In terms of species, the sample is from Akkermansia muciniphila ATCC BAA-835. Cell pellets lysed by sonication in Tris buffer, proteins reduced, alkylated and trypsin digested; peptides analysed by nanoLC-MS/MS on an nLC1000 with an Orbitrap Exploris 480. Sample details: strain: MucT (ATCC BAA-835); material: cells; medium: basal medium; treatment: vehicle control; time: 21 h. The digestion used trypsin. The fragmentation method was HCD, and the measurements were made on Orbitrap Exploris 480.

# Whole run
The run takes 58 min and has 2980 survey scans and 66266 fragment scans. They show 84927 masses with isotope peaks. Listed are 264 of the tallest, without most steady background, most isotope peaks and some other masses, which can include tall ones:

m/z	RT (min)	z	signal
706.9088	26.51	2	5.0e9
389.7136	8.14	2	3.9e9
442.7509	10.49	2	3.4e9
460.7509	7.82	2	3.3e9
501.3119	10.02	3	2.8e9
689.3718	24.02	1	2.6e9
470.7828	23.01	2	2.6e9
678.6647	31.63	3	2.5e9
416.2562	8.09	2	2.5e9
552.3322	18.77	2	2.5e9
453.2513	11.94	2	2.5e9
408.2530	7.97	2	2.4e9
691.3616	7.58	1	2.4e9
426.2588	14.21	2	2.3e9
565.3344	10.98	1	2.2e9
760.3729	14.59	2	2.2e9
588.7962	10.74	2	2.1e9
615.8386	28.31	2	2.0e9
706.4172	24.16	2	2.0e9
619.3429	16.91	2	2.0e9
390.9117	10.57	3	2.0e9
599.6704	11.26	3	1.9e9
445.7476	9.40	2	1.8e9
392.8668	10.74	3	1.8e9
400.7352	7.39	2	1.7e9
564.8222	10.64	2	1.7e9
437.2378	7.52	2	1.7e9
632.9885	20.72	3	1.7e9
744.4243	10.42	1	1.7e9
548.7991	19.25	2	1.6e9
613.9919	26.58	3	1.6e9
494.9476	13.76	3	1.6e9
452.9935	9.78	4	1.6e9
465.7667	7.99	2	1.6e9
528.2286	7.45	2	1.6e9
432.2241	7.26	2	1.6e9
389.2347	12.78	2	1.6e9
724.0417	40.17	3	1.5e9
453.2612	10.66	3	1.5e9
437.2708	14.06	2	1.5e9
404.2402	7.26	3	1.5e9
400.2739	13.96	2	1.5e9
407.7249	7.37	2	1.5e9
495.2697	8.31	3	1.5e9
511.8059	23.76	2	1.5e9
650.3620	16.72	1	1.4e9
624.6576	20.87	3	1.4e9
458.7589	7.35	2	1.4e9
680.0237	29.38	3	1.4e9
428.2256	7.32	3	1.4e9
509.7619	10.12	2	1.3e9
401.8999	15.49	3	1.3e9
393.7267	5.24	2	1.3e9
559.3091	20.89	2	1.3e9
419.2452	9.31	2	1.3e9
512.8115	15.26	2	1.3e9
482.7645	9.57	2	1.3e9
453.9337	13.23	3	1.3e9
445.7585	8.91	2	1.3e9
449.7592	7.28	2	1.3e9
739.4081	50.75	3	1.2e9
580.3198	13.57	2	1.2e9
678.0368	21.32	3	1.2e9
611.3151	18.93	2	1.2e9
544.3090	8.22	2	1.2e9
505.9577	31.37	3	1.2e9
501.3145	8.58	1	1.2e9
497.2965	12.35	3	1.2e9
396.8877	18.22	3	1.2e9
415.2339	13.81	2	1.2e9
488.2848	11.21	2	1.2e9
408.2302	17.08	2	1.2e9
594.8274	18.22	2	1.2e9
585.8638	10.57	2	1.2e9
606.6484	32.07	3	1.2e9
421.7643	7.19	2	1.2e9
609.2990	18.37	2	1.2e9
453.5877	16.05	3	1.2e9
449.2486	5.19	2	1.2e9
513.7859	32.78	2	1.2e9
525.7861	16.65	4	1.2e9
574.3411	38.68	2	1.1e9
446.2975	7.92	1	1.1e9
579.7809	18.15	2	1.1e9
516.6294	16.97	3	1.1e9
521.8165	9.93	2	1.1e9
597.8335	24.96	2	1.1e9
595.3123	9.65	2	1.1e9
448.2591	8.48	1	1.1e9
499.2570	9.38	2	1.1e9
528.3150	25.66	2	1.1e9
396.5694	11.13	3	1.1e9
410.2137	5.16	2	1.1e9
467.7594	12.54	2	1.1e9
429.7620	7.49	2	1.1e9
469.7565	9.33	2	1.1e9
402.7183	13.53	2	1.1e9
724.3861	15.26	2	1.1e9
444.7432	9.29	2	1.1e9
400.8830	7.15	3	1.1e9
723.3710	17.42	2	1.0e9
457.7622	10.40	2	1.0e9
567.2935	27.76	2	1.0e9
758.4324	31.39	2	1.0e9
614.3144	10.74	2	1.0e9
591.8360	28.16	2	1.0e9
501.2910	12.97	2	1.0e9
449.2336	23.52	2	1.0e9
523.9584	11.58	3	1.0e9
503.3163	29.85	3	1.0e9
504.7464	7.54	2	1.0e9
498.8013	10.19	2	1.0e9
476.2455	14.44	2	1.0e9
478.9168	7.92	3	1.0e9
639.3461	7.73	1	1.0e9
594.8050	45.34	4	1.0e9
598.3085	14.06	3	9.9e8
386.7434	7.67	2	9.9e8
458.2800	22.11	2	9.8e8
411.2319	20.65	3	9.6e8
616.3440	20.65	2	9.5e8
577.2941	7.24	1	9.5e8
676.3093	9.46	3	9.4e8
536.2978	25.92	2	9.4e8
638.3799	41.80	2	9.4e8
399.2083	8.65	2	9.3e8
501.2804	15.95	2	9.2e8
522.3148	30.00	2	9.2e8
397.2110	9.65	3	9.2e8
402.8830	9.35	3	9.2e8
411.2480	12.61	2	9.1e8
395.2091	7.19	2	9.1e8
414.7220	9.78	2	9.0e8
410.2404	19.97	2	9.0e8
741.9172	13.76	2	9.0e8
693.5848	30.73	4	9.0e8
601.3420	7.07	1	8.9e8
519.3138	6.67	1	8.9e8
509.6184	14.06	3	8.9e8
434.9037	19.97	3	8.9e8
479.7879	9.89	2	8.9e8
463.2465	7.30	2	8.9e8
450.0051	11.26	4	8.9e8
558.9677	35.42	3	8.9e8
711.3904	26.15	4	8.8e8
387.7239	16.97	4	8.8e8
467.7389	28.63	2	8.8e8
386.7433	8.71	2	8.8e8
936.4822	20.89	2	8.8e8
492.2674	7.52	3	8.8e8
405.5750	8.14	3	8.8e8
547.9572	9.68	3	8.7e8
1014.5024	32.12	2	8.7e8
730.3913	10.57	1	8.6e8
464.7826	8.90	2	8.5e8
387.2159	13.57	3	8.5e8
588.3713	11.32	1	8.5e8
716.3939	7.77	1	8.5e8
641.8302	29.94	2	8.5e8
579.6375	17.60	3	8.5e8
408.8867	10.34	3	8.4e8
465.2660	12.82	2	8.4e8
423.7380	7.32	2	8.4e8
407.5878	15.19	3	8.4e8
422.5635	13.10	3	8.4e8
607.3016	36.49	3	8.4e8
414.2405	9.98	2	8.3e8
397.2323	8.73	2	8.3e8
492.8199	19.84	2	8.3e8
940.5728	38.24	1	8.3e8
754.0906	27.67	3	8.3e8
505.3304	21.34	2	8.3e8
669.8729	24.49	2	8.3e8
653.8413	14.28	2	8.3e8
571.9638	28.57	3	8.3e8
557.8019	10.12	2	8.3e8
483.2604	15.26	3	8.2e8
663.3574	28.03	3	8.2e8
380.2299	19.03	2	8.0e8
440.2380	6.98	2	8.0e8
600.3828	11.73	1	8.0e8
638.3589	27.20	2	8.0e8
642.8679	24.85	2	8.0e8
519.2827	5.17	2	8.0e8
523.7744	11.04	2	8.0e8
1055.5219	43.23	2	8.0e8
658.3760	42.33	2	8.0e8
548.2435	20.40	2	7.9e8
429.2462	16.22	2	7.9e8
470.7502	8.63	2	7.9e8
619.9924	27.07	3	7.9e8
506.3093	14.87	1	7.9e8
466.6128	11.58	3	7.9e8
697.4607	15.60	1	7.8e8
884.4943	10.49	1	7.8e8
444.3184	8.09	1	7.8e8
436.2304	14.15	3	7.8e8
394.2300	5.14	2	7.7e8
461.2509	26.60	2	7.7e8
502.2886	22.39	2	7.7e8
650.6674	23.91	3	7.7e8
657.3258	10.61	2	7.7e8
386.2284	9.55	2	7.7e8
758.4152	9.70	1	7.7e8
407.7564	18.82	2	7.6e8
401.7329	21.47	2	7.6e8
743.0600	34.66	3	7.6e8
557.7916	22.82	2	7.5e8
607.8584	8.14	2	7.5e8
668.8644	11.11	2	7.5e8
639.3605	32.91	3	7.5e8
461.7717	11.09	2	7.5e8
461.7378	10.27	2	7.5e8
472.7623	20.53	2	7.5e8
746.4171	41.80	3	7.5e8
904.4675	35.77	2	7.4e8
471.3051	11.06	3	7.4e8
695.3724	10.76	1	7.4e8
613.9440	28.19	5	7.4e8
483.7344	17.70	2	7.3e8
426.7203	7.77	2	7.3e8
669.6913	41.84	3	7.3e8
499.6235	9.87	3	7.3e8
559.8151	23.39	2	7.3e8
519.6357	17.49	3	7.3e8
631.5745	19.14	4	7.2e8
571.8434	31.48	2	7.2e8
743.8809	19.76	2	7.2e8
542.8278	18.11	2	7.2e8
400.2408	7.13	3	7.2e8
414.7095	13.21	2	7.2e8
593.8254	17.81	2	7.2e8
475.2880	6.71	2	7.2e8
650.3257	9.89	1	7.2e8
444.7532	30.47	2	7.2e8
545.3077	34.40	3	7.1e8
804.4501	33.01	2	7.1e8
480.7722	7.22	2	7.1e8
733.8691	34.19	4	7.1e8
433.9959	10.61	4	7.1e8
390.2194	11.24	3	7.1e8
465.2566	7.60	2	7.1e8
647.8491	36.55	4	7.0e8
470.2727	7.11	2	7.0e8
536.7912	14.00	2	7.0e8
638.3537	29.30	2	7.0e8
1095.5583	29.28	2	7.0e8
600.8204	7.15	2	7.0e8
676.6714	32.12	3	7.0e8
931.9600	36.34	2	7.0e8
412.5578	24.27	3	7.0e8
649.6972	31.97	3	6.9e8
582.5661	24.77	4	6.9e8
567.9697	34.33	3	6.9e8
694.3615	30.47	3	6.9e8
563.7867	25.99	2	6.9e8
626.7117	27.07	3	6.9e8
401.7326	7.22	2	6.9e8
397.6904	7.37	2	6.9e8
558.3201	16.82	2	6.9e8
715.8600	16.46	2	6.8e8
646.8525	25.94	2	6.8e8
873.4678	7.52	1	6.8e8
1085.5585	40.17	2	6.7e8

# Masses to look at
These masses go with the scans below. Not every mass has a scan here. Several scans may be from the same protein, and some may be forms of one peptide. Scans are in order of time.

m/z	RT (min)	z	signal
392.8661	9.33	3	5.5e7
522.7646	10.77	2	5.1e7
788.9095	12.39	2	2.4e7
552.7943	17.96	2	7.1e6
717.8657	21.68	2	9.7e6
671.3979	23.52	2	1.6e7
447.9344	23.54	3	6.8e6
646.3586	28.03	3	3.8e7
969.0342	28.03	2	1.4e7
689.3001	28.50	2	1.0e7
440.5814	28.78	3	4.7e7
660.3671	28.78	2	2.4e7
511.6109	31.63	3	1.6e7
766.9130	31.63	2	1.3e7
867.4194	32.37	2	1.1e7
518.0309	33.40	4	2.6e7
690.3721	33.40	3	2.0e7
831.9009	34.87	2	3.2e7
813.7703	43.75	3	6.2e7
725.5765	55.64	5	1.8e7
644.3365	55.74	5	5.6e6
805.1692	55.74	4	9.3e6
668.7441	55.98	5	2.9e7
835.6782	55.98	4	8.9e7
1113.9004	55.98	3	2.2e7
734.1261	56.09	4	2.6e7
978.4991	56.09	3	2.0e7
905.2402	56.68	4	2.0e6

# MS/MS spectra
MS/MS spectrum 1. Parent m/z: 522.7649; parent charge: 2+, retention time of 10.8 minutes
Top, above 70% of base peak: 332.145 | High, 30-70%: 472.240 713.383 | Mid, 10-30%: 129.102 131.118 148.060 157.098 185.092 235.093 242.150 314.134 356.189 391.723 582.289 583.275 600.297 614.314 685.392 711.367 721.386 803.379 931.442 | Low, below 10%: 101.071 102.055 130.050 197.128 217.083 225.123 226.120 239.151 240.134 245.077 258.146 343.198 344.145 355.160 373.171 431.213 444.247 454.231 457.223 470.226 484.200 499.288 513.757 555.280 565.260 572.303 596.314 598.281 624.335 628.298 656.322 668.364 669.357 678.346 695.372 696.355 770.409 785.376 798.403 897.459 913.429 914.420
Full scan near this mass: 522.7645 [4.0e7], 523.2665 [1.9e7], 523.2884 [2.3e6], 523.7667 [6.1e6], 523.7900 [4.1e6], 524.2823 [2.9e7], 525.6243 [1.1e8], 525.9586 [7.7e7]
Explained peaks: none
Best candidate: unknown

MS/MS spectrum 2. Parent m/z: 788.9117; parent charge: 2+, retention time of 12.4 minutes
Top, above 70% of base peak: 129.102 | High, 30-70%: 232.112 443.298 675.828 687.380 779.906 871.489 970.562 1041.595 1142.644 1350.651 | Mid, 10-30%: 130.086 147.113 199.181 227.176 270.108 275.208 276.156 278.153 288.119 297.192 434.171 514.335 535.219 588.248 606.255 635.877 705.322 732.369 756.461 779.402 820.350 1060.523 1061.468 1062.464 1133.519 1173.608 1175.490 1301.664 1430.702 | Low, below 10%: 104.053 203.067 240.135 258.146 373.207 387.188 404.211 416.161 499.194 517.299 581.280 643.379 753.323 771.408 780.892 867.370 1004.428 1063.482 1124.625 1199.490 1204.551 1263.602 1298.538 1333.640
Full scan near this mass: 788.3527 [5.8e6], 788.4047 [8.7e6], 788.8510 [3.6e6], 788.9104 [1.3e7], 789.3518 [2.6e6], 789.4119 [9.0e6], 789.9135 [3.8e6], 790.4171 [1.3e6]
Explained peaks: 147.113 = y1 +K; 276.156 = y2 +E; 404.211 = y3 +Q; 517.299 = y4 +I; 1263.602 = y11; 1350.651 = y12 +S; 675.828 = y12(2+); 732.369 = y13(2+) +L; 227.176 = b2 +LL; 1060.523 = b10; 1173.608 = b11 +I; 1301.664 = b12 +Q; 1430.702 = b13 +E; 129.102 = y1-H2O; 130.086 = y1-NH3; 258.146 = y2-H2O; 387.188 = y3-NH3; 1333.640 = y12-NH3; 199.181 = a2; 779.906 = precursor-H2O(2+)
Best candidate: LLSGTESRSEIQEK
Match confidence: very strong, 99%
Probable second peptide in the scan: ATDINGHNGDCTVMK, charge 2, m/z 788.35; its peaks: 278.153 = y2; 288.119 = b3; 581.280 = y5; 753.323 = y7; 867.370 = y8; 1004.428 = y9; 1175.490 = y11; 1298.538 = b13

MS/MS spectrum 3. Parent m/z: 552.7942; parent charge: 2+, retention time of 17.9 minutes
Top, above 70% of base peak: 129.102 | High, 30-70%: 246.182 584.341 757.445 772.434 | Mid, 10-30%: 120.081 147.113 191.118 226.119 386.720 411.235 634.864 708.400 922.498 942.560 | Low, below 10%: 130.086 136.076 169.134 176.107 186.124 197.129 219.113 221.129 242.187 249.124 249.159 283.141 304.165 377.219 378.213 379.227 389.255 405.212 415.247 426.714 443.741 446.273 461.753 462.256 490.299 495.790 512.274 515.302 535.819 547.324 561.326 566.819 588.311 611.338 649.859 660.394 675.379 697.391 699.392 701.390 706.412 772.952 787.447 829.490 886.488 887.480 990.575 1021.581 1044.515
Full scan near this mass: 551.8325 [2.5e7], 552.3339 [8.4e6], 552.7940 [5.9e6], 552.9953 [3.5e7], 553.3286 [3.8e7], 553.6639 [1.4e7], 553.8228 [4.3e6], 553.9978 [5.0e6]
Explained peaks: 389.255 = y3 +TIR; 446.273 = y4 +G; 547.324 = y5 +T; 675.379 = y6 +Q; 772.434 = y7 +P; 386.720 = y7(2+); 443.741 = y8(2+) +N; 219.113 = b2 +AF; 191.118 = a2; 120.081 = immonium F
Best candidate: AFNPQTGTIR
Match confidence: very strong, 99%
Probable second peptide in the scan: IKFTPQGKPVVTDVK, charge 3, m/z 552.99; its peaks: 147.113 = y1; 242.187 = b2; 246.182 = y2; 462.256 = y4; 561.326 = y5; 660.394 = y6; 757.445 = y7; 942.560 = y9

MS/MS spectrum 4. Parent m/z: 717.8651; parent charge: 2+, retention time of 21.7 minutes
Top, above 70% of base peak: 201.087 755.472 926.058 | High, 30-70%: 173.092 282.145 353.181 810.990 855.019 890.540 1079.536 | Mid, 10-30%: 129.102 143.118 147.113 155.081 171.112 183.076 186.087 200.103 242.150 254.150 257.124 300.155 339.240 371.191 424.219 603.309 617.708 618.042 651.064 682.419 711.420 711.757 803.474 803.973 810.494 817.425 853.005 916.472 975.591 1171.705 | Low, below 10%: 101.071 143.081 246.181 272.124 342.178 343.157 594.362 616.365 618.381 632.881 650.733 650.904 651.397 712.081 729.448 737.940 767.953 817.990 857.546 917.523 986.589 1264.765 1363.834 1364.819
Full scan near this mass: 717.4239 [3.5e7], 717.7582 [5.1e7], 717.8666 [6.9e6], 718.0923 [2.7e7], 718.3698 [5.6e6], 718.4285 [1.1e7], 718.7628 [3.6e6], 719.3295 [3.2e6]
Explained peaks: 603.309 = y5; 916.472 = y8 +VVD; 1079.536 = y9 +Y; 186.087 = b2 +AN; 257.124 = b3 +A
Best candidate: ANAVYVVDTPETR
Match confidence: strong, 90%
Probable second peptide in the scan: EAVAAAQPLKGKEKLEQLVK, charge 3, m/z 717.42; its peaks: 147.113 = y1; 201.087 = b2; 246.181 = y2; 300.155 = b3; 371.191 = b4; 616.365 = y5; 729.448 = y6; 857.546 = y7; 986.589 = y8; 1171.705 = y10

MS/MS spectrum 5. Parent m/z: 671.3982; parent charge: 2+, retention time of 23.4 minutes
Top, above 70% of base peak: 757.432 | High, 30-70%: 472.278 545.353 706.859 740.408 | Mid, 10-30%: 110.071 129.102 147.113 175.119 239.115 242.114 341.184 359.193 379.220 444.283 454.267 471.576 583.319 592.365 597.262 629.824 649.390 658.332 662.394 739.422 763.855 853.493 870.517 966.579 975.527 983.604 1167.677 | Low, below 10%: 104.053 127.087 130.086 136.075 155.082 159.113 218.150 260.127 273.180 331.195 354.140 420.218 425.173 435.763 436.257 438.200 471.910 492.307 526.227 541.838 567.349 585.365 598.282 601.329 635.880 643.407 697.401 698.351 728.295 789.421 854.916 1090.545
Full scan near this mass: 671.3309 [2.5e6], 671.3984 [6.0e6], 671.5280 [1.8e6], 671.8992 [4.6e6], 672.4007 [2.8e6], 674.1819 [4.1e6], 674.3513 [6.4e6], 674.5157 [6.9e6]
Explained peaks: 175.119 = y1 +R; 545.353 = y4 +TIR; 757.432 = y6 +PD; 379.220 = y6(2+); 870.517 = y7 +I; 435.763 = y7(2+); 983.604 = y8 +L; 492.307 = y8(2+); 541.838 = y9(2+) +V; 592.365 = y10(2+) +T; 635.880 = y11(2+) +S; 260.127 = b3 +AST; 359.193 = b4 +V; 472.278 = b5 +L; 585.365 = b6 +I; 1167.677 = b11; 739.422 = y6-H2O; 740.408 = y6-NH3; 853.493 = y7-NH3; 966.579 = y8-NH3; 242.114 = b3-H2O; 341.184 = b4-H2O; 454.267 = b5-H2O; 567.349 = b6-H2O; 444.283 = a5; 662.394 = precursor-H2O(2+); 583.319 = int PDTIR
Best candidate: ASTVLIPDTIRR
Match confidence: very strong, 99%
Probable second peptide in the scan: THDATAMTAAERGVNISVDPGPADSVSARDAAAK, charge 5, m/z 671.33; its peaks: 147.113 = y1; 218.150 = y2; 239.115 = b2; 354.140 = b3; 526.227 = b5; 597.262 = b6; 789.421 = y8; 975.527 = y10

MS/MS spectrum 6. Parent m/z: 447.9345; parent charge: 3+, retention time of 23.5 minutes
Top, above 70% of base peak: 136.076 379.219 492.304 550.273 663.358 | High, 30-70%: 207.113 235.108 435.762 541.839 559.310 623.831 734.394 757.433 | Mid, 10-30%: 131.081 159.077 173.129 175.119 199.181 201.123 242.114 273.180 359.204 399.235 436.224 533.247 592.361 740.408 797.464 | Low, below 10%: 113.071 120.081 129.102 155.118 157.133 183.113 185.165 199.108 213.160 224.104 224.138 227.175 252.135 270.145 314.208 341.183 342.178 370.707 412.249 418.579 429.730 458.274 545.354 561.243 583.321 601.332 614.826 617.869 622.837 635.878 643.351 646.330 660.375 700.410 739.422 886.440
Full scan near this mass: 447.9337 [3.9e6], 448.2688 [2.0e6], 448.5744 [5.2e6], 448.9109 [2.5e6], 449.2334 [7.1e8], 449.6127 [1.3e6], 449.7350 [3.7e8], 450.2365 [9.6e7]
Same neutral mass as scan 5, at another charge and at about the same time. The peaks in common include that scan's y4, y6, y6(2+), y7(2+), y8(2+), y9(2+), y10(2+) and y11(2+).
Explained peaks: 175.119 = y1 +R; 545.354 = y4 +TIR; 273.180 = y4(2+); 660.375 = y5 +D; 757.433 = y6 +P; 379.219 = y6(2+); 435.762 = y7(2+) +I; 492.304 = y8(2+) +L; 541.839 = y9(2+) +V; 592.361 = y10(2+) +T; 635.878 = y11(2+) +S; 159.077 = b2 +AS; 643.351 = y5-NH3; 739.422 = y6-H2O; 740.408 = y6-NH3; 370.707 = y6-NH3(2+); 242.114 = b3-H2O; 341.183 = b4-H2O; 131.081 = a2; 314.208 = int TVL; 583.321 = int PDTIR
Best candidate: ASTVLIPDTIRR
Match confidence: very strong, 99%

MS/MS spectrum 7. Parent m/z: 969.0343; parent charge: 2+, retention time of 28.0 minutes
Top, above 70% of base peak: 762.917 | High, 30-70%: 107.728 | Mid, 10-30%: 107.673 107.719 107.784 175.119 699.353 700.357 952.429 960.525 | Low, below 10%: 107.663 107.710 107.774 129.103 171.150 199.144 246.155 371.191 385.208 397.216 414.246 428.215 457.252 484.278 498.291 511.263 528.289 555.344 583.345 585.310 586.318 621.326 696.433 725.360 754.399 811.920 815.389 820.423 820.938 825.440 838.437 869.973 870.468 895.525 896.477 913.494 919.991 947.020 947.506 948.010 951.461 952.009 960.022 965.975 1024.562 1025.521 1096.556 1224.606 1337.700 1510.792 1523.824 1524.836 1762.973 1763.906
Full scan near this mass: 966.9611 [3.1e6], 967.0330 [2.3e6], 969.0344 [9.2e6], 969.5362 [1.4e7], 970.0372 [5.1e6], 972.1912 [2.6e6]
Explained peaks: 175.119 = y1 +R; 246.155 = y2 +A; 414.246 = y4 +PA; 528.289 = y5 +N; 913.494 = y9; 457.252 = y9(2+); 621.326 = y12(2+) +QAE; 1524.836 = y15 +GLL; 762.917 = y15(2+); 820.423 = y16(2+) +D; 869.973 = y17(2+) +V; 199.144 = b2 +VV; 583.345 = b6; 696.433 = b7 +L; 895.525 = b9 +QA; 1024.562 = b10 +E; 1523.824 = b15; 1762.973 = b18 +PAA; 397.216 = y4-NH3; 511.263 = y5-NH3; 754.399 = y7-NH3; 825.440 = y8-NH3; 896.477 = y9-NH3; 1025.521 = y10-NH3; 1096.556 = y11-NH3; 1224.606 = y12-NH3; 1337.700 = y13-NH3; 811.920 = y16-NH3(2+); 171.150 = a2; 960.022 = precursor-H2O(2+); 960.525 = precursor-NH3(2+); 371.191 = int VVDG; 385.208 = int VDGL; 870.468 = y17(2+) 13C
Best candidate: VVVDGLLQAEAASRNPAAR
Match confidence: very strong, 99%

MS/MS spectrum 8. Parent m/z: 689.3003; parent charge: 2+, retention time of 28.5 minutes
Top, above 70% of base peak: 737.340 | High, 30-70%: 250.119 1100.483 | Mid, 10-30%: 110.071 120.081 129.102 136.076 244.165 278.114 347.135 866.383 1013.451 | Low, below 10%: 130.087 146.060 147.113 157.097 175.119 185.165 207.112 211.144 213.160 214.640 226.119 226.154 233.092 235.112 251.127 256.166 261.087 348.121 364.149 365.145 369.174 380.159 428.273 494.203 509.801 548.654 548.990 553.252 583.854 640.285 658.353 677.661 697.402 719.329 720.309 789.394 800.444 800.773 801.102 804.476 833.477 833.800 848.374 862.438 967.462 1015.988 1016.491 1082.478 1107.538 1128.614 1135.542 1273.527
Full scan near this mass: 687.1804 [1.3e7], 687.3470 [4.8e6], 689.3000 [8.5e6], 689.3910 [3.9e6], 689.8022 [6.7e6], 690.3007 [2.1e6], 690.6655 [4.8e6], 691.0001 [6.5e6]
Explained peaks: 175.119 = y1 +R; 553.252 = y4 +GFC(+71.04); 640.285 = y5 +S; 737.340 = y6 +P; 369.174 = y6(2+); 866.383 = y7 +E; 1013.451 = y8 +F; 1100.483 = y9 +S; 278.114 = b2 +NY; 365.145 = b3 +S; 719.329 = y6-H2O; 848.374 = y7-H2O; 1082.478 = y9-H2O; 261.087 = b2-NH3; 347.135 = b3-H2O; 348.121 = b3-NH3; 494.203 = b4-H2O; 250.119 = a2; 364.149 = int SFE; 120.081 = immonium F; 136.076 = immonium Y
Best candidate: NYSFEPSGFC(+71.04)R
Match confidence: moderate, 70%

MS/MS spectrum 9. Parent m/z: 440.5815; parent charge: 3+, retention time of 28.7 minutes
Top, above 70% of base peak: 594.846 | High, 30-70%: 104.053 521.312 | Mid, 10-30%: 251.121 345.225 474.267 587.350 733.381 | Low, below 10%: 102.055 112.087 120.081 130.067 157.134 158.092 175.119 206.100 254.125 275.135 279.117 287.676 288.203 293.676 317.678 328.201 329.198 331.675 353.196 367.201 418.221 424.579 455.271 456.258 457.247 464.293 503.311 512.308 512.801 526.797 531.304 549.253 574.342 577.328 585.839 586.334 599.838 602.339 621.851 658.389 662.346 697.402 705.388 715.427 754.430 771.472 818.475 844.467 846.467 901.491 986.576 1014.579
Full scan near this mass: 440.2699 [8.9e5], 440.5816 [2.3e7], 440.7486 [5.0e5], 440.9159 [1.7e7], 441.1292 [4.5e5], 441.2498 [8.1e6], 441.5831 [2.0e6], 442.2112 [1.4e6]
Explained peaks: 175.119 = y1 +R; 288.203 = y2 +L; 345.225 = y3 +G; 474.267 = y4 +E; 587.350 = y5 +L; 658.389 = y6 +A; 771.472 = y7 +L; 464.293 = y8(2+) +R; 521.312 = y9(2+) +N; 594.846 = y10(2+) +F; 279.117 = b2 +MF; 275.135 = b4(2+) +NR; 662.346 = b5 +L; 331.675 = b5(2+); 733.381 = b6 +A; 846.467 = b7 +L; 158.092 = y1-NH3; 328.201 = y3-NH3; 456.258 = y4-H2O; 512.308 = y9-H2O(2+); 512.801 = y9-NH3(2+); 585.839 = y10-H2O(2+); 586.334 = y10-NH3(2+); 251.121 = a2; 705.388 = a6; 818.475 = a7; 418.221 = int FNR; 455.271 = int NRLA; 531.304 = int FNRL; 102.055 = immonium E; 104.053 = immonium M; 112.087 = immonium R-NH3; 120.081 = immonium F
Best candidate: MFNRLALEGLR
Match confidence: very strong, 99%

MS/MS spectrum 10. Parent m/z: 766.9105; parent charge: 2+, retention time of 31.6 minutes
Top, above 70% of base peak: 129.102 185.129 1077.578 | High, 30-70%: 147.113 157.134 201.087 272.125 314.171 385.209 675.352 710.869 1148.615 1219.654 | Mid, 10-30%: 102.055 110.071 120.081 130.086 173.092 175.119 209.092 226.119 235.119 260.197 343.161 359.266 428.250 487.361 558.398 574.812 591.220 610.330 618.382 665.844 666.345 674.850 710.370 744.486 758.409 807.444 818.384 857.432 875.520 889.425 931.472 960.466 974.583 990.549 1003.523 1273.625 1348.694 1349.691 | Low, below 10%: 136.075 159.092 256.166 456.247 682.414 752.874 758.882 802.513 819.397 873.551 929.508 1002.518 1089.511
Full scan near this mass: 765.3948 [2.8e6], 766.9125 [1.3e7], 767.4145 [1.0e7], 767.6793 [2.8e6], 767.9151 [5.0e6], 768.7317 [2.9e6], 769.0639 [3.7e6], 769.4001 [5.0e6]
Explained peaks: 147.113 = y1 +K; 260.197 = y2 +I; 359.266 = y3 +V; 487.361 = y4 +K; 558.398 = y5 +A; 875.520 = y7 +MW; 990.549 = y8 +D; 1077.578 = y9 +S; 1148.615 = y10 +A; 574.812 = y10(2+); 1219.654 = y11 +A; 610.330 = y11(2+); 1348.694 = y12 +E; 674.850 = y12(2+); 710.370 = y13(2+) +A; 185.129 = b2 +LA; 314.171 = b3 +E; 385.209 = b4 +A; 456.247 = b5 +A; 1273.625 = b12; 129.102 = y1-H2O; 130.086 = y1-NH3; 665.844 = y12-H2O(2+); 157.134 = a2; 428.250 = a5; 173.092 = int AE-CO; 201.087 = int AE; 272.125 = int AEA; 343.161 = int AEAA; 102.055 = immonium E; 159.092 = immonium W; 666.345 = y12-H2O(2+) 13C; 675.352 = y12(2+) 13C; 710.869 = y13(2+) 13C; 1349.691 = y12 13C
Best candidate: LAEAASDMWAKVIK
Match confidence: very strong, 99%

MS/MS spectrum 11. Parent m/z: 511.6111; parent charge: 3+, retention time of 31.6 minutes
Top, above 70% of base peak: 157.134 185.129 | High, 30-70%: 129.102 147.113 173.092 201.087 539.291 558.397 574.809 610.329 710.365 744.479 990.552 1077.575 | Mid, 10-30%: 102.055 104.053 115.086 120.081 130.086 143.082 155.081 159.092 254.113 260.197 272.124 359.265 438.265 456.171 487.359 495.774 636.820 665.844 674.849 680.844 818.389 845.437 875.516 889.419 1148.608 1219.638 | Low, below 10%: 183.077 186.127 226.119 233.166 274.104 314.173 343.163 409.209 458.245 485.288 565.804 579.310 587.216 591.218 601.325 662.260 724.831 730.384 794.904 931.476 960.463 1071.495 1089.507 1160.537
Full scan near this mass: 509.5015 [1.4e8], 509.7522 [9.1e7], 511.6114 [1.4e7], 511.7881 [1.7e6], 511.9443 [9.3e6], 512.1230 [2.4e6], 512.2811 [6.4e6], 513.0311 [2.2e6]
Same neutral mass as scan 10, at another charge and at about the same time. The peaks in common include scan 10's y8, y9, y10, y10(2+), y11, y11(2+), y12(2+) and y13(2+).
Explained peaks: 147.113 = y1 +K; 260.197 = y2 +I; 359.265 = y3 +V; 487.359 = y4 +K; 558.397 = y5 +A; 744.479 = y6 +W; 875.516 = y7 +M; 438.265 = y7(2+); 990.552 = y8 +D; 495.774 = y8(2+); 1077.575 = y9 +S; 539.291 = y9(2+); 1148.608 = y10 +A; 574.809 = y10(2+); 1219.638 = y11 +A; 610.329 = y11(2+); 674.849 = y12(2+) +E; 710.365 = y13(2+) +A; 185.129 = b2 +LA; 314.173 = b3 +E; 129.102 = y1-H2O; 130.086 = y1-NH3; 565.804 = y10-H2O(2+); 601.325 = y11-H2O(2+); 665.844 = y12-H2O(2+); 157.134 = a2; 115.086 = int AA-CO; 143.082 = int AA; 173.092 = int AE-CO; 183.077 = int AE-H2O; 201.087 = int AE; 254.113 = int AEA-H2O; 272.124 = int AEA; 274.104 = int ASD; 343.163 = int AEAA; 485.288 = int WAKV; 102.055 = immonium E; 104.053 = immonium M; 159.092 = immonium W
Best candidate: LAEAASDMWAKVIK
Match confidence: very strong, 99%

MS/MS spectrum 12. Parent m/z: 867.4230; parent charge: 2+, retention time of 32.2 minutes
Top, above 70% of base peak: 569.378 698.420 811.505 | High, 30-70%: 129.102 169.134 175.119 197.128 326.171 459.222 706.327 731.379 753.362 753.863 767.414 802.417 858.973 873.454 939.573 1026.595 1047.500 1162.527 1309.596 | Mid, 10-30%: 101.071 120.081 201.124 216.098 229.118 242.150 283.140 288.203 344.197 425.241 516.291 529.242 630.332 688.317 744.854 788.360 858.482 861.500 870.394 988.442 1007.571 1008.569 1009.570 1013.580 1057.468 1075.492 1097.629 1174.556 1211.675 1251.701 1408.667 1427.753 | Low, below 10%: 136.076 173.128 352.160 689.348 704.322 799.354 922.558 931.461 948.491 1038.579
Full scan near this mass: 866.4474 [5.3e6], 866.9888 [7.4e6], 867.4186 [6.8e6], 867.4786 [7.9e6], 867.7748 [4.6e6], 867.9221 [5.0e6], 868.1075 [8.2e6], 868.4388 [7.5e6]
Explained peaks: 175.119 = y1 +R; 288.203 = y2 +I; 516.291 = y5 +GNG; 630.332 = y6 +N; 731.379 = y7 +T; 802.417 = y8 +A; 873.454 = y9 +A; 1047.500 = y10 +C(+71.04); 1162.527 = y11 +D; 1309.596 = y12 +F; 1408.667 = y13 +V; 753.362 = y14(2+) +P; 229.118 = b2 +DL; 326.171 = b3 +P; 425.241 = b4 +V; 744.854 = y14-NH3(2+); 201.124 = a2; 344.197 = int PVF; 459.222 = int PVFD; 120.081 = immonium F; 753.863 = y14(2+) 13C
Best candidate: DLPVFDC(+71.04)AATNGNGIR
Match confidence: strong, 90%

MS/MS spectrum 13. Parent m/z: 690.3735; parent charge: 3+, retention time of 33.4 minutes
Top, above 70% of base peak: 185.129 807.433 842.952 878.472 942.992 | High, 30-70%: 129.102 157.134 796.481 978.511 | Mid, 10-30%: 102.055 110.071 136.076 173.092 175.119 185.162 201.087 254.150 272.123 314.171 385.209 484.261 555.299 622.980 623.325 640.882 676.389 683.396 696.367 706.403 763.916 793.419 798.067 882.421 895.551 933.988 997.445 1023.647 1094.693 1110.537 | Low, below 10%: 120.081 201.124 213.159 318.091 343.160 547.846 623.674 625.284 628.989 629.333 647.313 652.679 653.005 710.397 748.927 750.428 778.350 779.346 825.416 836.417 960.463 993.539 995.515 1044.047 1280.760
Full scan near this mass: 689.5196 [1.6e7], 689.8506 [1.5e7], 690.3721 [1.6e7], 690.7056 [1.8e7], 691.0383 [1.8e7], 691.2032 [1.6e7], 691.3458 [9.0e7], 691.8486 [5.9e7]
Compared with scan 11, the neutral mass is about 536.29 Da heavier. The peaks in common include scan 11's b2 and b3. Shifted by that mass: that scan's y1 to 683.396 (y6 here), y2 to 796.481 (y7 here), y3 to 895.551 (y8 here), y4 to 1023.647 (y9 here), y6 to 1280.760 (y11 here).
Explained peaks: 175.119 = y1 +R; 484.261 = y4 +TAH; 555.299 = y5 +A; 683.396 = y6 +K; 796.481 = y7 +I; 895.551 = y8 +V; 1023.647 = y9 +K; 547.846 = y10(2+) +A; 1280.760 = y11 +W; 640.882 = y11(2+); 706.403 = y12(2+) +M; 763.916 = y13(2+) +D; 807.433 = y14(2+) +S; 842.952 = y15(2+) +A; 878.472 = y16(2+) +A; 942.992 = y17(2+) +E; 978.511 = y18(2+) +A; 652.679 = y18(3+); 185.129 = b2 +LA; 314.171 = b3 +E; 385.209 = b4 +A; 793.419 = b15(2+); 933.988 = y17-H2O(2+); 157.134 = a2; 173.092 = int AT; 201.087 = int AE; 213.159 = int VI; 272.123 = int AEA; 343.160 = int AEAA; 102.055 = immonium E; 110.071 = immonium H
Best candidate: LAEAASDMWAKVIKATAHR
Match confidence: very strong, 99%
Probable second peptide in the scan: GTLLDGTVFDDTK, charge 2, m/z 691.35; its peaks: 625.284 = y5; 882.421 = y8; 997.445 = y9; 1110.537 = y10

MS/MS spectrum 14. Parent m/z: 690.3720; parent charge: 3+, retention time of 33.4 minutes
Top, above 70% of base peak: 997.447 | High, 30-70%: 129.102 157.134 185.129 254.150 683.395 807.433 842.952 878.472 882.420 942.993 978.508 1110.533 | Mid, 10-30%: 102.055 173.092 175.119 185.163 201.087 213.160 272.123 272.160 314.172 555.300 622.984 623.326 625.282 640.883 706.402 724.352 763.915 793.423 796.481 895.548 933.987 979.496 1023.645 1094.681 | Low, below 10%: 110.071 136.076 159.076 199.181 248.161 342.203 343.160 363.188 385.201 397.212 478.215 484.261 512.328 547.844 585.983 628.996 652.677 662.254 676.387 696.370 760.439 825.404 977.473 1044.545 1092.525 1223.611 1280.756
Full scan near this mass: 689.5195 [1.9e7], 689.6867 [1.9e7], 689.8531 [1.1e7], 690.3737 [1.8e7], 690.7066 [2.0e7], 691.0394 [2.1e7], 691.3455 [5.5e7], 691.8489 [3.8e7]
The same precursor as scan 13 and at about the same time. Shared peaks include that scan's y12(2+), y13(2+), y14(2+), y15(2+), y16(2+), y17(2+), y18(2+) and y18(3+).
Explained peaks: 175.119 = y1 +R; 484.261 = y4 +TAH; 555.300 = y5 +A; 683.395 = y6 +K; 342.203 = y6(2+); 796.481 = y7 +I; 895.548 = y8 +V; 1023.645 = y9 +K; 512.328 = y9(2+); 1094.681 = y10 +A; 547.844 = y10(2+); 1280.756 = y11 +W; 640.883 = y11(2+); 706.402 = y12(2+) +M; 763.915 = y13(2+) +D; 807.433 = y14(2+) +S; 842.952 = y15(2+) +A; 878.472 = y16(2+) +A; 585.983 = y16(3+); 942.993 = y17(2+) +E; 628.996 = y17(3+); 978.508 = y18(2+) +A; 652.677 = y18(3+); 185.129 = b2 +LA; 314.172 = b3 +E; 793.423 = b15(2+); 933.987 = y17-H2O(2+); 157.134 = a2; 173.092 = int AT; 185.163 = int VI-CO; 201.087 = int AE; 213.160 = int VI; 272.123 = int AEA; 343.160 = int AEAA; 102.055 = immonium E; 110.071 = immonium H
Best candidate: LAEAASDMWAKVIKATAHR
Match confidence: very strong, 99%
Probable second peptide in the scan: GTLLDGTVFDDTK, charge 2, m/z 691.35; its peaks: 159.076 = b2; 248.161 = y2; 272.160 = b3; 363.188 = y3; 478.215 = y4; 625.282 = y5; 724.352 = y6; 825.404 = y7; 882.420 = y8; 997.447 = y9; 1110.533 = y10; 1223.611 = y11

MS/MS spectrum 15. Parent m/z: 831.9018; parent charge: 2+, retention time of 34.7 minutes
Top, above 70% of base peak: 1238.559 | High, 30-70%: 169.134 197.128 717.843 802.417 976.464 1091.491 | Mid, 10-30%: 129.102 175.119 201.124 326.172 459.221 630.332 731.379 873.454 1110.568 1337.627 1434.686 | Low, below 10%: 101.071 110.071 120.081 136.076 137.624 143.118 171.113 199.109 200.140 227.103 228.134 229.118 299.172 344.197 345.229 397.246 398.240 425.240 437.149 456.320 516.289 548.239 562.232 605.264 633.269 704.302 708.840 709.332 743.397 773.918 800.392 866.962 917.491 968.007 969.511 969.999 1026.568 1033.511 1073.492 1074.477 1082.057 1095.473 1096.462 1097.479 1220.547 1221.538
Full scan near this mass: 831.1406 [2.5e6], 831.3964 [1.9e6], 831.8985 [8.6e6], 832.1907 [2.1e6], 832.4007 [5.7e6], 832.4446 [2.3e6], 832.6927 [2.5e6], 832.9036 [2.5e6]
Compared with scan 12, this peptide measures about 71.04 Da lighter. Shared peaks include scan 12's b3, b4, y1, y5, y6, y7, y8 and y9. Shifted by that mass, divided by the ion's charge: that scan's y10 to 976.464, y11 to 1091.491, y12 to 1238.559, y13 to 1337.627, y14(2+) to 717.843.
Explained peaks: 175.119 = y1 +R; 345.229 = y3 +GI; 516.289 = y5 +GN; 630.332 = y6 +N; 731.379 = y7 +T; 802.417 = y8 +A; 873.454 = y9 +A; 976.464 = y10 +C; 1091.491 = y11 +D; 1238.559 = y12 +F; 1337.627 = y13 +V; 1434.686 = y14 +P; 717.843 = y14(2+); 229.118 = b2 +DL; 326.172 = b3 +P; 425.240 = b4 +V; 1220.547 = y12-H2O; 1221.538 = y12-NH3; 708.840 = y14-H2O(2+); 709.332 = y14-NH3(2+); 201.124 = a2; 397.246 = a4; 143.118 = int GI-CO; 169.134 = int PV-CO; 171.113 = int GI; 197.128 = int PV; 344.197 = int PVF; 437.149 = int FDCA; 459.221 = int PVFD; 562.232 = int PVFDC; 633.269 = int PVFDCA; 120.081 = immonium F
Best candidate: DLPVFDCAATNGNGIR
Match confidence: very strong, 99%

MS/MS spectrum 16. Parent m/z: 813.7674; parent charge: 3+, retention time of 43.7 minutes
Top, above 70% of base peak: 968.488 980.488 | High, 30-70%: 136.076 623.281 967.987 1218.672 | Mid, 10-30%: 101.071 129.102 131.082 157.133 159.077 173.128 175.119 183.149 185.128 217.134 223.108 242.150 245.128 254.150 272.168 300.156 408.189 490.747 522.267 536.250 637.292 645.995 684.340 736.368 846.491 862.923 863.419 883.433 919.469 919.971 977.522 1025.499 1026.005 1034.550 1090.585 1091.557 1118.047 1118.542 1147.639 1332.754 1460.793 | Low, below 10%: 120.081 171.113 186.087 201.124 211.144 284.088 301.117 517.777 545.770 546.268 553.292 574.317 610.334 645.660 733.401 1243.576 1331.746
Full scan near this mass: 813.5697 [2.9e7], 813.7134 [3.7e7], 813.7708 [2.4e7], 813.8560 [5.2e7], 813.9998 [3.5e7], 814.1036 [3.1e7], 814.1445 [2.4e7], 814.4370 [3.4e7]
Explained peaks: 408.189 = y3 +C(+71.04)SK; 536.250 = y5 +GA; 623.281 = y6 +S; 736.368 = y7 +I; 883.433 = y8 +F; 980.488 = y9 +P; 490.747 = y9(2+); 185.128 = b2 +AI; 733.401 = b8; 846.491 = b9 +L; 977.522 = b10 +M; 1147.639 = b12 +LG; 574.317 = b12(2+); 1218.672 = b13 +A; 1331.746 = b14 +L; 129.102 = y1-H2O; 545.770 = y10-H2O(2+); 546.268 = y10-NH3(2+); 254.150 = b3-H2O; 157.133 = a2; 242.150 = int LGA; 101.071 = immonium Q; 120.081 = immonium F; 1332.754 = b14 13C
Best candidate: AISPAGHVLMLGALQPFISGAC(+71.04)SK
Match confidence: moderate, 70%

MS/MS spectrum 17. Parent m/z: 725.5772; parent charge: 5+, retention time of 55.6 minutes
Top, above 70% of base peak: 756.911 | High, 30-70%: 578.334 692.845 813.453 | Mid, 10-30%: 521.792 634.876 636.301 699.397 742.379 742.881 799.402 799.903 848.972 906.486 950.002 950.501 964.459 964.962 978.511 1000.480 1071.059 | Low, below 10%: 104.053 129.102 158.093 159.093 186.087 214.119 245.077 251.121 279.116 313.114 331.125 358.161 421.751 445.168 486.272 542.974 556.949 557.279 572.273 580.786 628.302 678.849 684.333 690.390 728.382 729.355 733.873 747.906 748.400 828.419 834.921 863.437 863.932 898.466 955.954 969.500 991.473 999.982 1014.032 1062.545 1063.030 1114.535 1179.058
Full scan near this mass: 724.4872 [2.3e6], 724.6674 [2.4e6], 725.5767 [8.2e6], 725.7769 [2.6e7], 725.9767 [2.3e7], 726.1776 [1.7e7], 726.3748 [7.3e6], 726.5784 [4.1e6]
Explained peaks: 421.751 = y7(2+); 486.272 = y8(2+) +E; 521.792 = y9(2+) +A; 578.334 = y10(2+) +I; 634.876 = y11(2+) +I; 699.397 = y12(2+) +E; 756.911 = y13(2+) +D; 813.453 = y14(2+) +I; 848.972 = y15(2+) +A; 906.486 = y16(2+) +D; 950.002 = y17(2+) +S; 978.511 = y18(2+) +G; 1014.032 = y19(2+) +A; 1071.059 = y20(2+) +N; 279.116 = b2 +MF; 729.355 = b6; 828.419 = b7 +V; 572.273 = b9(2+) +WE; 636.301 = b10(2+) +Q; 692.845 = b11(2+) +L; 742.379 = b12(2+) +V; 799.402 = b13(2+) +N; 834.921 = b14(2+) +A; 556.949 = b14(3+); 863.437 = b15(2+) +G; 964.459 = b17(2+) +SD; 999.982 = b18(2+) +A; 158.093 = y1-NH3; 690.390 = y12-H2O(2+); 747.906 = y13-H2O(2+); 748.400 = y13-NH3(2+); 969.500 = y18-H2O(2+); 1062.545 = y20-NH3(2+); 684.333 = b11-NH3(2+); 733.873 = b12-NH3(2+); 955.954 = b17-NH3(2+); 991.473 = b18-NH3(2+); 251.121 = a2; 186.087 = int AN; 214.119 = int VN; 245.077 = int DE; 331.125 = int AGSD; 358.161 = int IDE; 104.053 = immonium M; 159.093 = immonium W; 557.279 = b14(3+) 13C; 742.881 = b12(2+) 13C; 799.903 = b13(2+) 13C; 863.932 = b15(2+) 13C; 950.501 = y17(2+) 13C; 964.962 = b17(2+) 13C; 1000.480 = b18(2+) 13C
Best candidate: MFKANHVWEQLVNAGSDAIDEIIAEASKPRQR
Match confidence: very strong, 99%

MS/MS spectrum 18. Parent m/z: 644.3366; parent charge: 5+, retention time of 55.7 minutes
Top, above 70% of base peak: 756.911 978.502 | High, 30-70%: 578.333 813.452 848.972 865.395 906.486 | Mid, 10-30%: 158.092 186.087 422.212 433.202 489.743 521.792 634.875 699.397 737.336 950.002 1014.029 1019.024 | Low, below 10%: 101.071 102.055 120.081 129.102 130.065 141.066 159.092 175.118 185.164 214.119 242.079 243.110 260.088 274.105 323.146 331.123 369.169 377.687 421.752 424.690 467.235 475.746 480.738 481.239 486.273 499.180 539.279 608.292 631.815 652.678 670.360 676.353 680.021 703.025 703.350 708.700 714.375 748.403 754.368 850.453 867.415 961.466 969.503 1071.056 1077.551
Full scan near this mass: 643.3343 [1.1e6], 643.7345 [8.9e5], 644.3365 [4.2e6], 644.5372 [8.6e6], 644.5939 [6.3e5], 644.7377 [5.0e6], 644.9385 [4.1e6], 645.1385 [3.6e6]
Compared with scan 17, the neutral mass is about 406.20 Da lighter. The peaks in common include that scan's y13(2+), y14(2+), y15(2+), y16(2+), y17(2+), y18(2+), y19(2+) and y20(2+). Moved by the same mass, divided by the ion's charge: that scan's b6 to 323.146 (b3 here), b7 to 422.212 (b4 here), b9(2+) to 369.169 (b6(2+) here), b10(2+) to 433.202 (b7(2+) here), b11(2+) to 489.743 (b8(2+) here).
Explained peaks: 175.118 = y1 +R; 421.752 = y7(2+); 486.273 = y8(2+) +E; 521.792 = y9(2+) +A; 578.333 = y10(2+) +I; 634.875 = y11(2+) +I; 699.397 = y12(2+) +E; 756.911 = y13(2+) +D; 813.452 = y14(2+) +I; 848.972 = y15(2+) +A; 906.486 = y16(2+) +D; 950.002 = y17(2+) +S; 978.502 = y18(2+) +G; 652.678 = y18(3+); 1014.029 = y19(2+) +A; 676.353 = y19(3+); 1071.056 = y20(2+) +N; 714.375 = y20(3+); 186.087 = b2 +AN; 323.146 = b3 +H; 422.212 = b4 +V; 608.292 = b5 +W; 737.336 = b6 +E; 369.169 = b6(2+); 865.395 = b7 +Q; 433.202 = b7(2+); 489.743 = b8(2+) +L; 1077.551 = b9 +V; 539.279 = b9(2+); 631.815 = b11(2+) +NA; 748.403 = y13-NH3(2+); 969.503 = y18-H2O(2+); 424.690 = b7-NH3(2+); 480.738 = b8-H2O(2+); 158.092 = a2; 214.119 = int VN; 242.079 = int GSD-H2O; 243.110 = int NAG; 260.088 = int GSD; 274.105 = int SDA; 331.123 = int AGSD; 101.071 = immonium Q; 102.055 = immonium E; 159.092 = immonium W
Best candidate: ANHVWEQLVNAGSDAIDEIIAEASKPRQR
Match confidence: very strong, 99%

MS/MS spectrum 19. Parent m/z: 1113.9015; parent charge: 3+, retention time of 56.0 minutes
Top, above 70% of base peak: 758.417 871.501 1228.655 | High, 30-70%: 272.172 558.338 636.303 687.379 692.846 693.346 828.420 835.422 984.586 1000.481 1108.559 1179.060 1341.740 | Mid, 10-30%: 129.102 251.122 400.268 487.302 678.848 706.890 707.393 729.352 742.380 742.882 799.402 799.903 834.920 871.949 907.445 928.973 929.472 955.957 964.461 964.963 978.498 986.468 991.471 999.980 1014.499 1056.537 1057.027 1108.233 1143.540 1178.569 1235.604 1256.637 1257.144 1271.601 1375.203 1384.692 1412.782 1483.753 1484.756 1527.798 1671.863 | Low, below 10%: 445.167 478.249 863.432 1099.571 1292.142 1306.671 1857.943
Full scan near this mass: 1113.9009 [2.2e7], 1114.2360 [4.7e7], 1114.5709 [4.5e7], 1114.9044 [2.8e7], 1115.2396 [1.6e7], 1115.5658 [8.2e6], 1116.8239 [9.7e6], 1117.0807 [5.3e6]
Relative to scan 17, this peptide measures about 284.17 Da lighter. The peaks in common include scan 17's b10(2+), b11(2+), b12(2+), b13(2+), b14(2+), b15(2+), b17(2+) and b18(2+). Shifted by that mass, divided by the ion's charge: scan 17's y15(2+) to 706.890 (y13(2+) here), y19(2+) to 871.949 (y17(2+) here), y20(2+) to 928.973 (y18(2+) here).
Explained peaks: 272.172 = y2 +PR; 400.268 = y3 +K; 487.302 = y4 +S; 558.338 = y5 +A; 687.379 = y6 +E; 758.417 = y7 +A; 871.501 = y8 +I; 984.586 = y9 +I; 1228.655 = y11 +DE; 1341.740 = y12 +I; 1412.782 = y13 +A; 706.890 = y13(2+); 1527.798 = y14 +D; 1671.863 = y16 +GS; 871.949 = y17(2+) +A; 928.973 = y18(2+) +N; 978.498 = y19(2+) +V; 1256.637 = y23(2+); 478.249 = b4; 729.352 = b6 +NH; 828.420 = b7 +V; 1014.499 = b8 +W; 1143.540 = b9 +E; 1271.601 = b10 +Q; 636.303 = b10(2+); 1384.692 = b11 +L; 692.846 = b11(2+); 1483.753 = b12 +V; 742.380 = b12(2+); 799.402 = b13(2+) +N; 834.920 = b14(2+) +A; 863.432 = b15(2+) +G; 964.461 = b17(2+) +SD; 999.980 = b18(2+) +A; 991.471 = b18-NH3(2+); 251.122 = a2; 1108.233 = precursor-NH3(3+); 693.346 = b11(2+) 13C; 707.393 = y13(2+) 13C; 742.882 = b12(2+) 13C; 799.903 = b13(2+) 13C; 835.422 = b14(2+) 13C; 929.472 = y18(2+) 13C; 964.963 = b17(2+) 13C; 1000.481 = b18(2+) 13C; 1108.559 = precursor-NH3(3+) 13C; 1257.144 = y23(2+) 13C; 1484.756 = b12 13C
Best candidate: MFKANHVWEQLVNAGSDAIDEIIAEASKPR
Match confidence: very strong, 99%

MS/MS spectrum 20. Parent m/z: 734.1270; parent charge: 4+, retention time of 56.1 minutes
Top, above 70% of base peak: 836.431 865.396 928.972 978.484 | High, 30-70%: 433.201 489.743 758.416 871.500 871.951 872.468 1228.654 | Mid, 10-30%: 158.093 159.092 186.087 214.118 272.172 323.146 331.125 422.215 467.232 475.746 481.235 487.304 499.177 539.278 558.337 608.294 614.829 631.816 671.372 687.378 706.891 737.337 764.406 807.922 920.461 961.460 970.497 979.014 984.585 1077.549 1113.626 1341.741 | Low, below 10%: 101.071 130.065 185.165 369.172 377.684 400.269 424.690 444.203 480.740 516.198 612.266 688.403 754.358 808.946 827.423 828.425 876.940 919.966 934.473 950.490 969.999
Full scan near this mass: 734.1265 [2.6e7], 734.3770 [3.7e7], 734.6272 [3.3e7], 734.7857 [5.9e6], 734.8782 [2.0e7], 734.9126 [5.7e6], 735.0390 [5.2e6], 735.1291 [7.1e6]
Relative to scan 18, the neutral mass is about 284.17 Da lighter. Recurring here: scan 18's b6, b6(2+), b7, b7(2+), b8(2+), b9, b9(2+) and b11(2+). Moved by the same mass, divided by the ion's charge: scan 18's y13(2+) to 614.829 (y11(2+) here), y14(2+) to 671.372 (y12(2+) here), y15(2+) to 706.891 (y13(2+) here), y16(2+) to 764.406 (y14(2+) here), y17(2+) to 807.922 (y15(2+) here).
Explained peaks: 272.172 = y2 +PR; 400.269 = y3 +K; 487.304 = y4 +S; 558.337 = y5 +A; 687.378 = y6 +E; 758.416 = y7 +A; 871.500 = y8 +I; 984.585 = y9 +I; 1113.626 = y10 +E; 1228.654 = y11 +D; 614.829 = y11(2+); 1341.741 = y12 +I; 671.372 = y12(2+); 706.891 = y13(2+) +A; 764.406 = y14(2+) +D; 807.922 = y15(2+) +S; 836.431 = y16(2+) +G; 871.951 = y17(2+) +A; 928.972 = y18(2+) +N; 186.087 = b2 +AN; 323.146 = b3 +H; 422.215 = b4 +V; 608.294 = b5 +W; 737.337 = b6 +E; 369.172 = b6(2+); 865.396 = b7 +Q; 433.201 = b7(2+); 978.484 = b8 +L; 489.743 = b8(2+); 1077.549 = b9 +V; 539.278 = b9(2+); 631.816 = b11(2+) +NA; 920.461 = b26(3+); 827.423 = y16-H2O(2+); 919.966 = y18-H2O(2+); 969.999 = y19-NH3(2+); 424.690 = b7-NH3(2+); 961.460 = b8-NH3; 480.740 = b8-H2O(2+); 481.235 = b8-NH3(2+); 158.093 = a2; 950.490 = a8; 214.118 = int VN; 331.125 = int AGSD; 101.071 = immonium Q; 159.092 = immonium W; 970.497 = y19-NH3(2+) 13C
Best candidate: ANHVWEQLVNAGSDAIDEIIAEASKPR
Match confidence: very strong, 99%

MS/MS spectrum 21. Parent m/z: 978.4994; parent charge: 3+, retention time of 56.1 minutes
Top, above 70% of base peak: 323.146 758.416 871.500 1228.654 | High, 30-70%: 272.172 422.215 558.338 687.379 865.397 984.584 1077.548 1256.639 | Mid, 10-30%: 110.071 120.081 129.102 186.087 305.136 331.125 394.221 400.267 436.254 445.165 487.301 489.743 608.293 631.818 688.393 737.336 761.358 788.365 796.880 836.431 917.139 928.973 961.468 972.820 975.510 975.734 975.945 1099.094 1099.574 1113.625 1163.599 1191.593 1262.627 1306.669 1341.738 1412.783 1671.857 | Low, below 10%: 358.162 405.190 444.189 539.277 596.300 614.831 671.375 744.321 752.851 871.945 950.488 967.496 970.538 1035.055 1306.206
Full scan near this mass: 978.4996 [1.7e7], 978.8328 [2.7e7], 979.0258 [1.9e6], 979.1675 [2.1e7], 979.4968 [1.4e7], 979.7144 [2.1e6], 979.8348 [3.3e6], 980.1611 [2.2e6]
Same neutral mass as scan 20, at another charge and at about the same time. The peaks in common include scan 20's y10, y11, y11(2+), y12, y12(2+), y16(2+), y17(2+) and y18(2+).
Explained peaks: 272.172 = y2 +PR; 400.267 = y3 +K; 487.301 = y4 +S; 558.338 = y5 +A; 687.379 = y6 +E; 758.416 = y7 +A; 871.500 = y8 +I; 436.254 = y8(2+); 984.584 = y9 +I; 1113.625 = y10 +E; 1228.654 = y11 +D; 614.831 = y11(2+); 1341.738 = y12 +I; 671.375 = y12(2+); 1412.783 = y13 +A; 1671.857 = y16 +GSD; 836.431 = y16(2+); 871.945 = y17(2+) +A; 928.973 = y18(2+) +N; 1035.055 = y20(2+) +LV; 1163.599 = y22(2+) +EQ; 1256.639 = y23(2+) +W; 186.087 = b2 +AN; 323.146 = b3 +H; 422.215 = b4 +V; 608.293 = b5 +W; 737.336 = b6 +E; 865.397 = b7 +Q; 489.743 = b8(2+) +L; 1077.548 = b9 +V; 539.277 = b9(2+); 1191.593 = b10 +N; 596.300 = b10(2+); 1262.627 = b11 +A; 631.818 = b11(2+); 761.358 = b14(2+) +GSD; 796.880 = b15(2+) +A; 305.136 = b3-H2O; 405.190 = b4-NH3; 752.851 = b14-NH3(2+); 788.365 = b15-NH3(2+); 394.221 = a4; 972.820 = precursor-NH3(3+); 331.125 = int AGSD; 358.162 = int IDE; 444.189 = int WEQ; 110.071 = immonium H
Best candidate: ANHVWEQLVNAGSDAIDEIIAEASKPR
Match confidence: very strong, 99%

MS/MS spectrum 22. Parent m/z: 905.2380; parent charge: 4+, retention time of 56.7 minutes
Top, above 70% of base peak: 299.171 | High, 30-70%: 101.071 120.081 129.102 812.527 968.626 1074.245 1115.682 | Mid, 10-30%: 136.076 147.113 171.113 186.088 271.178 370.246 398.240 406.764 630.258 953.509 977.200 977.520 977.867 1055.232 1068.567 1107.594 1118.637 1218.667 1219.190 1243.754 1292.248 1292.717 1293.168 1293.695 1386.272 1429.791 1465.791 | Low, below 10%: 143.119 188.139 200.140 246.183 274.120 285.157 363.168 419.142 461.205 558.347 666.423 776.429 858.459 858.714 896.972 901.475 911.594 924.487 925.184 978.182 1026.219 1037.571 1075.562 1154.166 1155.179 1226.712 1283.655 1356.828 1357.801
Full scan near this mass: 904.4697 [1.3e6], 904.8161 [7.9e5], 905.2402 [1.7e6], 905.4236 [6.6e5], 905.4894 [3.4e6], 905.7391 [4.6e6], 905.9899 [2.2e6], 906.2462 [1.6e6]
Explained peaks: 147.113 = y1 +K; 246.183 = y2 +V; 812.527 = y7; 406.764 = y7(2+); 911.594 = y8 +V; 968.626 = y9 +G; 1115.682 = y10 +F; 558.347 = y10(2+); 1243.754 = y11 +Q; 1356.828 = y12 +L; 1118.637 = y20(2+); 1154.166 = y21(2+) +A; 1218.667 = y22(2+) +E; 1386.272 = y25(2+) +GMF; 924.487 = y25(3+); 1429.791 = y26(2+) +S; 953.509 = y26(3+); 977.200 = y27(3+) +A; 1026.219 = y28(3+) +F; 1055.232 = y29(3+) +S; 1074.245 = y30(3+) +G; 171.113 = b2 +LG; 299.171 = b3 +Q; 398.240 = b4 +V; 129.102 = y1-H2O; 1226.712 = y11-NH3; 143.119 = a2; 271.178 = a3; 370.246 = a4; 186.088 = int GQ; 285.157 = int GQV; 363.168 = int GSFA; 666.423 = int PLKEVV; 101.071 = immonium Q; 120.081 = immonium F; 136.076 = immonium Y
Best candidate: LGQVGSFASGMFEAYCKLLSTALQFGVPLKEVVK
Match confidence: very strong, 99%

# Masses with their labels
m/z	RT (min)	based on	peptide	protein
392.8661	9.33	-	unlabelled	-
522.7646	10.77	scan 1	unlabelled	-
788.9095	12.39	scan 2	LLSGTESRSEIQEK	Vitamin B12-dependent ribonucleotide reductase (B2UNR7)
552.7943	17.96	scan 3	AFNPQTGTIR	Efflux transporter, RND family, MFP subunit (B2UMB3)
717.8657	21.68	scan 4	ANAVYVVDTPETR	Vitamin B12-dependent ribonucleotide reductase (B2UNR7)
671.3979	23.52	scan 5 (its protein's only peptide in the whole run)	ASTVLIPDTIRR	Endonuclease/exonuclease/phosphatase domain-containing protein (B2URG6) (rests on one peptide)
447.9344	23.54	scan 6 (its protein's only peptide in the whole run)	ASTVLIPDTIRR	Endonuclease/exonuclease/phosphatase domain-containing protein (B2URG6) (rests on one peptide)
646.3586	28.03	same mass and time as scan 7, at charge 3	VVVDGLLQAEAASRNPAAR	Efflux transporter, RND family, MFP subunit (B2UMB3)
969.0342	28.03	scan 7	VVVDGLLQAEAASRNPAAR	Efflux transporter, RND family, MFP subunit (B2UMB3)
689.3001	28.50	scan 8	NYSFEPSGFC(+71.04)R (uncertain)	Vitamin B12-dependent ribonucleotide reductase (B2UNR7), if the peptide is right
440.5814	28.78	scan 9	MFNRLALEGLR	Vitamin B12-dependent ribonucleotide reductase (B2UNR7)
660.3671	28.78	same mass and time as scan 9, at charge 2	MFNRLALEGLR	Vitamin B12-dependent ribonucleotide reductase (B2UNR7)
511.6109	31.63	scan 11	LAEAASDMWAKVIK	Vitamin B12-dependent ribonucleotide reductase (B2UNR7)
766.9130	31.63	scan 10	LAEAASDMWAKVIK	Vitamin B12-dependent ribonucleotide reductase (B2UNR7)
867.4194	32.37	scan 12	DLPVFDC(+71.04)AATNGNGIR	Vitamin B12-dependent ribonucleotide reductase (B2UNR7)
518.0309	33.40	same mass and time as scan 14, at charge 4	LAEAASDMWAKVIKATAHR	Vitamin B12-dependent ribonucleotide reductase (B2UNR7)
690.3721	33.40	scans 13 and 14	LAEAASDMWAKVIKATAHR	Vitamin B12-dependent ribonucleotide reductase (B2UNR7)
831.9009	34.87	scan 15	DLPVFDCAATNGNGIR	Vitamin B12-dependent ribonucleotide reductase (B2UNR7)
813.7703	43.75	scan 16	AISPAGHVLMLGALQPFISGAC(+71.04)SK (uncertain)	Vitamin B12-dependent ribonucleotide reductase (B2UNR7), if the peptide is right
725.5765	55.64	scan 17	MFKANHVWEQLVNAGSDAIDEIIAEASKPRQR	Vitamin B12-dependent ribonucleotide reductase (B2UNR7)
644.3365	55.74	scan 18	ANHVWEQLVNAGSDAIDEIIAEASKPRQR	Vitamin B12-dependent ribonucleotide reductase (B2UNR7)
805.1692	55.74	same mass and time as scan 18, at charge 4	ANHVWEQLVNAGSDAIDEIIAEASKPRQR	Vitamin B12-dependent ribonucleotide reductase (B2UNR7)
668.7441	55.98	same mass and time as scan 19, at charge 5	MFKANHVWEQLVNAGSDAIDEIIAEASKPR	Vitamin B12-dependent ribonucleotide reductase (B2UNR7)
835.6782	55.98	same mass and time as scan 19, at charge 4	MFKANHVWEQLVNAGSDAIDEIIAEASKPR	Vitamin B12-dependent ribonucleotide reductase (B2UNR7)
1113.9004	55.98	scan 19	MFKANHVWEQLVNAGSDAIDEIIAEASKPR	Vitamin B12-dependent ribonucleotide reductase (B2UNR7)
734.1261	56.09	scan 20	ANHVWEQLVNAGSDAIDEIIAEASKPR	Vitamin B12-dependent ribonucleotide reductase (B2UNR7)
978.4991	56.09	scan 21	ANHVWEQLVNAGSDAIDEIIAEASKPR	Vitamin B12-dependent ribonucleotide reductase (B2UNR7)
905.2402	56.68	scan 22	LGQVGSFASGMFEAYCKLLSTALQFGVPLKEVVK	Vitamin B12-dependent ribonucleotide reductase (B2UNR7)

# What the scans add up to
- Scans 2, 4, 9, 10, 11, 12, 13, 14, 15, 17, 18, 19, 20, 21 and 22: 11 peptides of Vitamin B12-dependent ribonucleotide reductase (Amuc_1970, B2UNR7). These scans cover residues 665-683, 730-740, 796-809, 846-861, 922-966 and 1006-1039 of its 1180 residues. Scans 8 and 16 may belong here too.
- Scans 3 and 7: 2 peptides of Efflux transporter, RND family, MFP subunit (Amuc_0219, B2UMB3). These scans cover residues 286-295 and 382-400 of its 409 residues.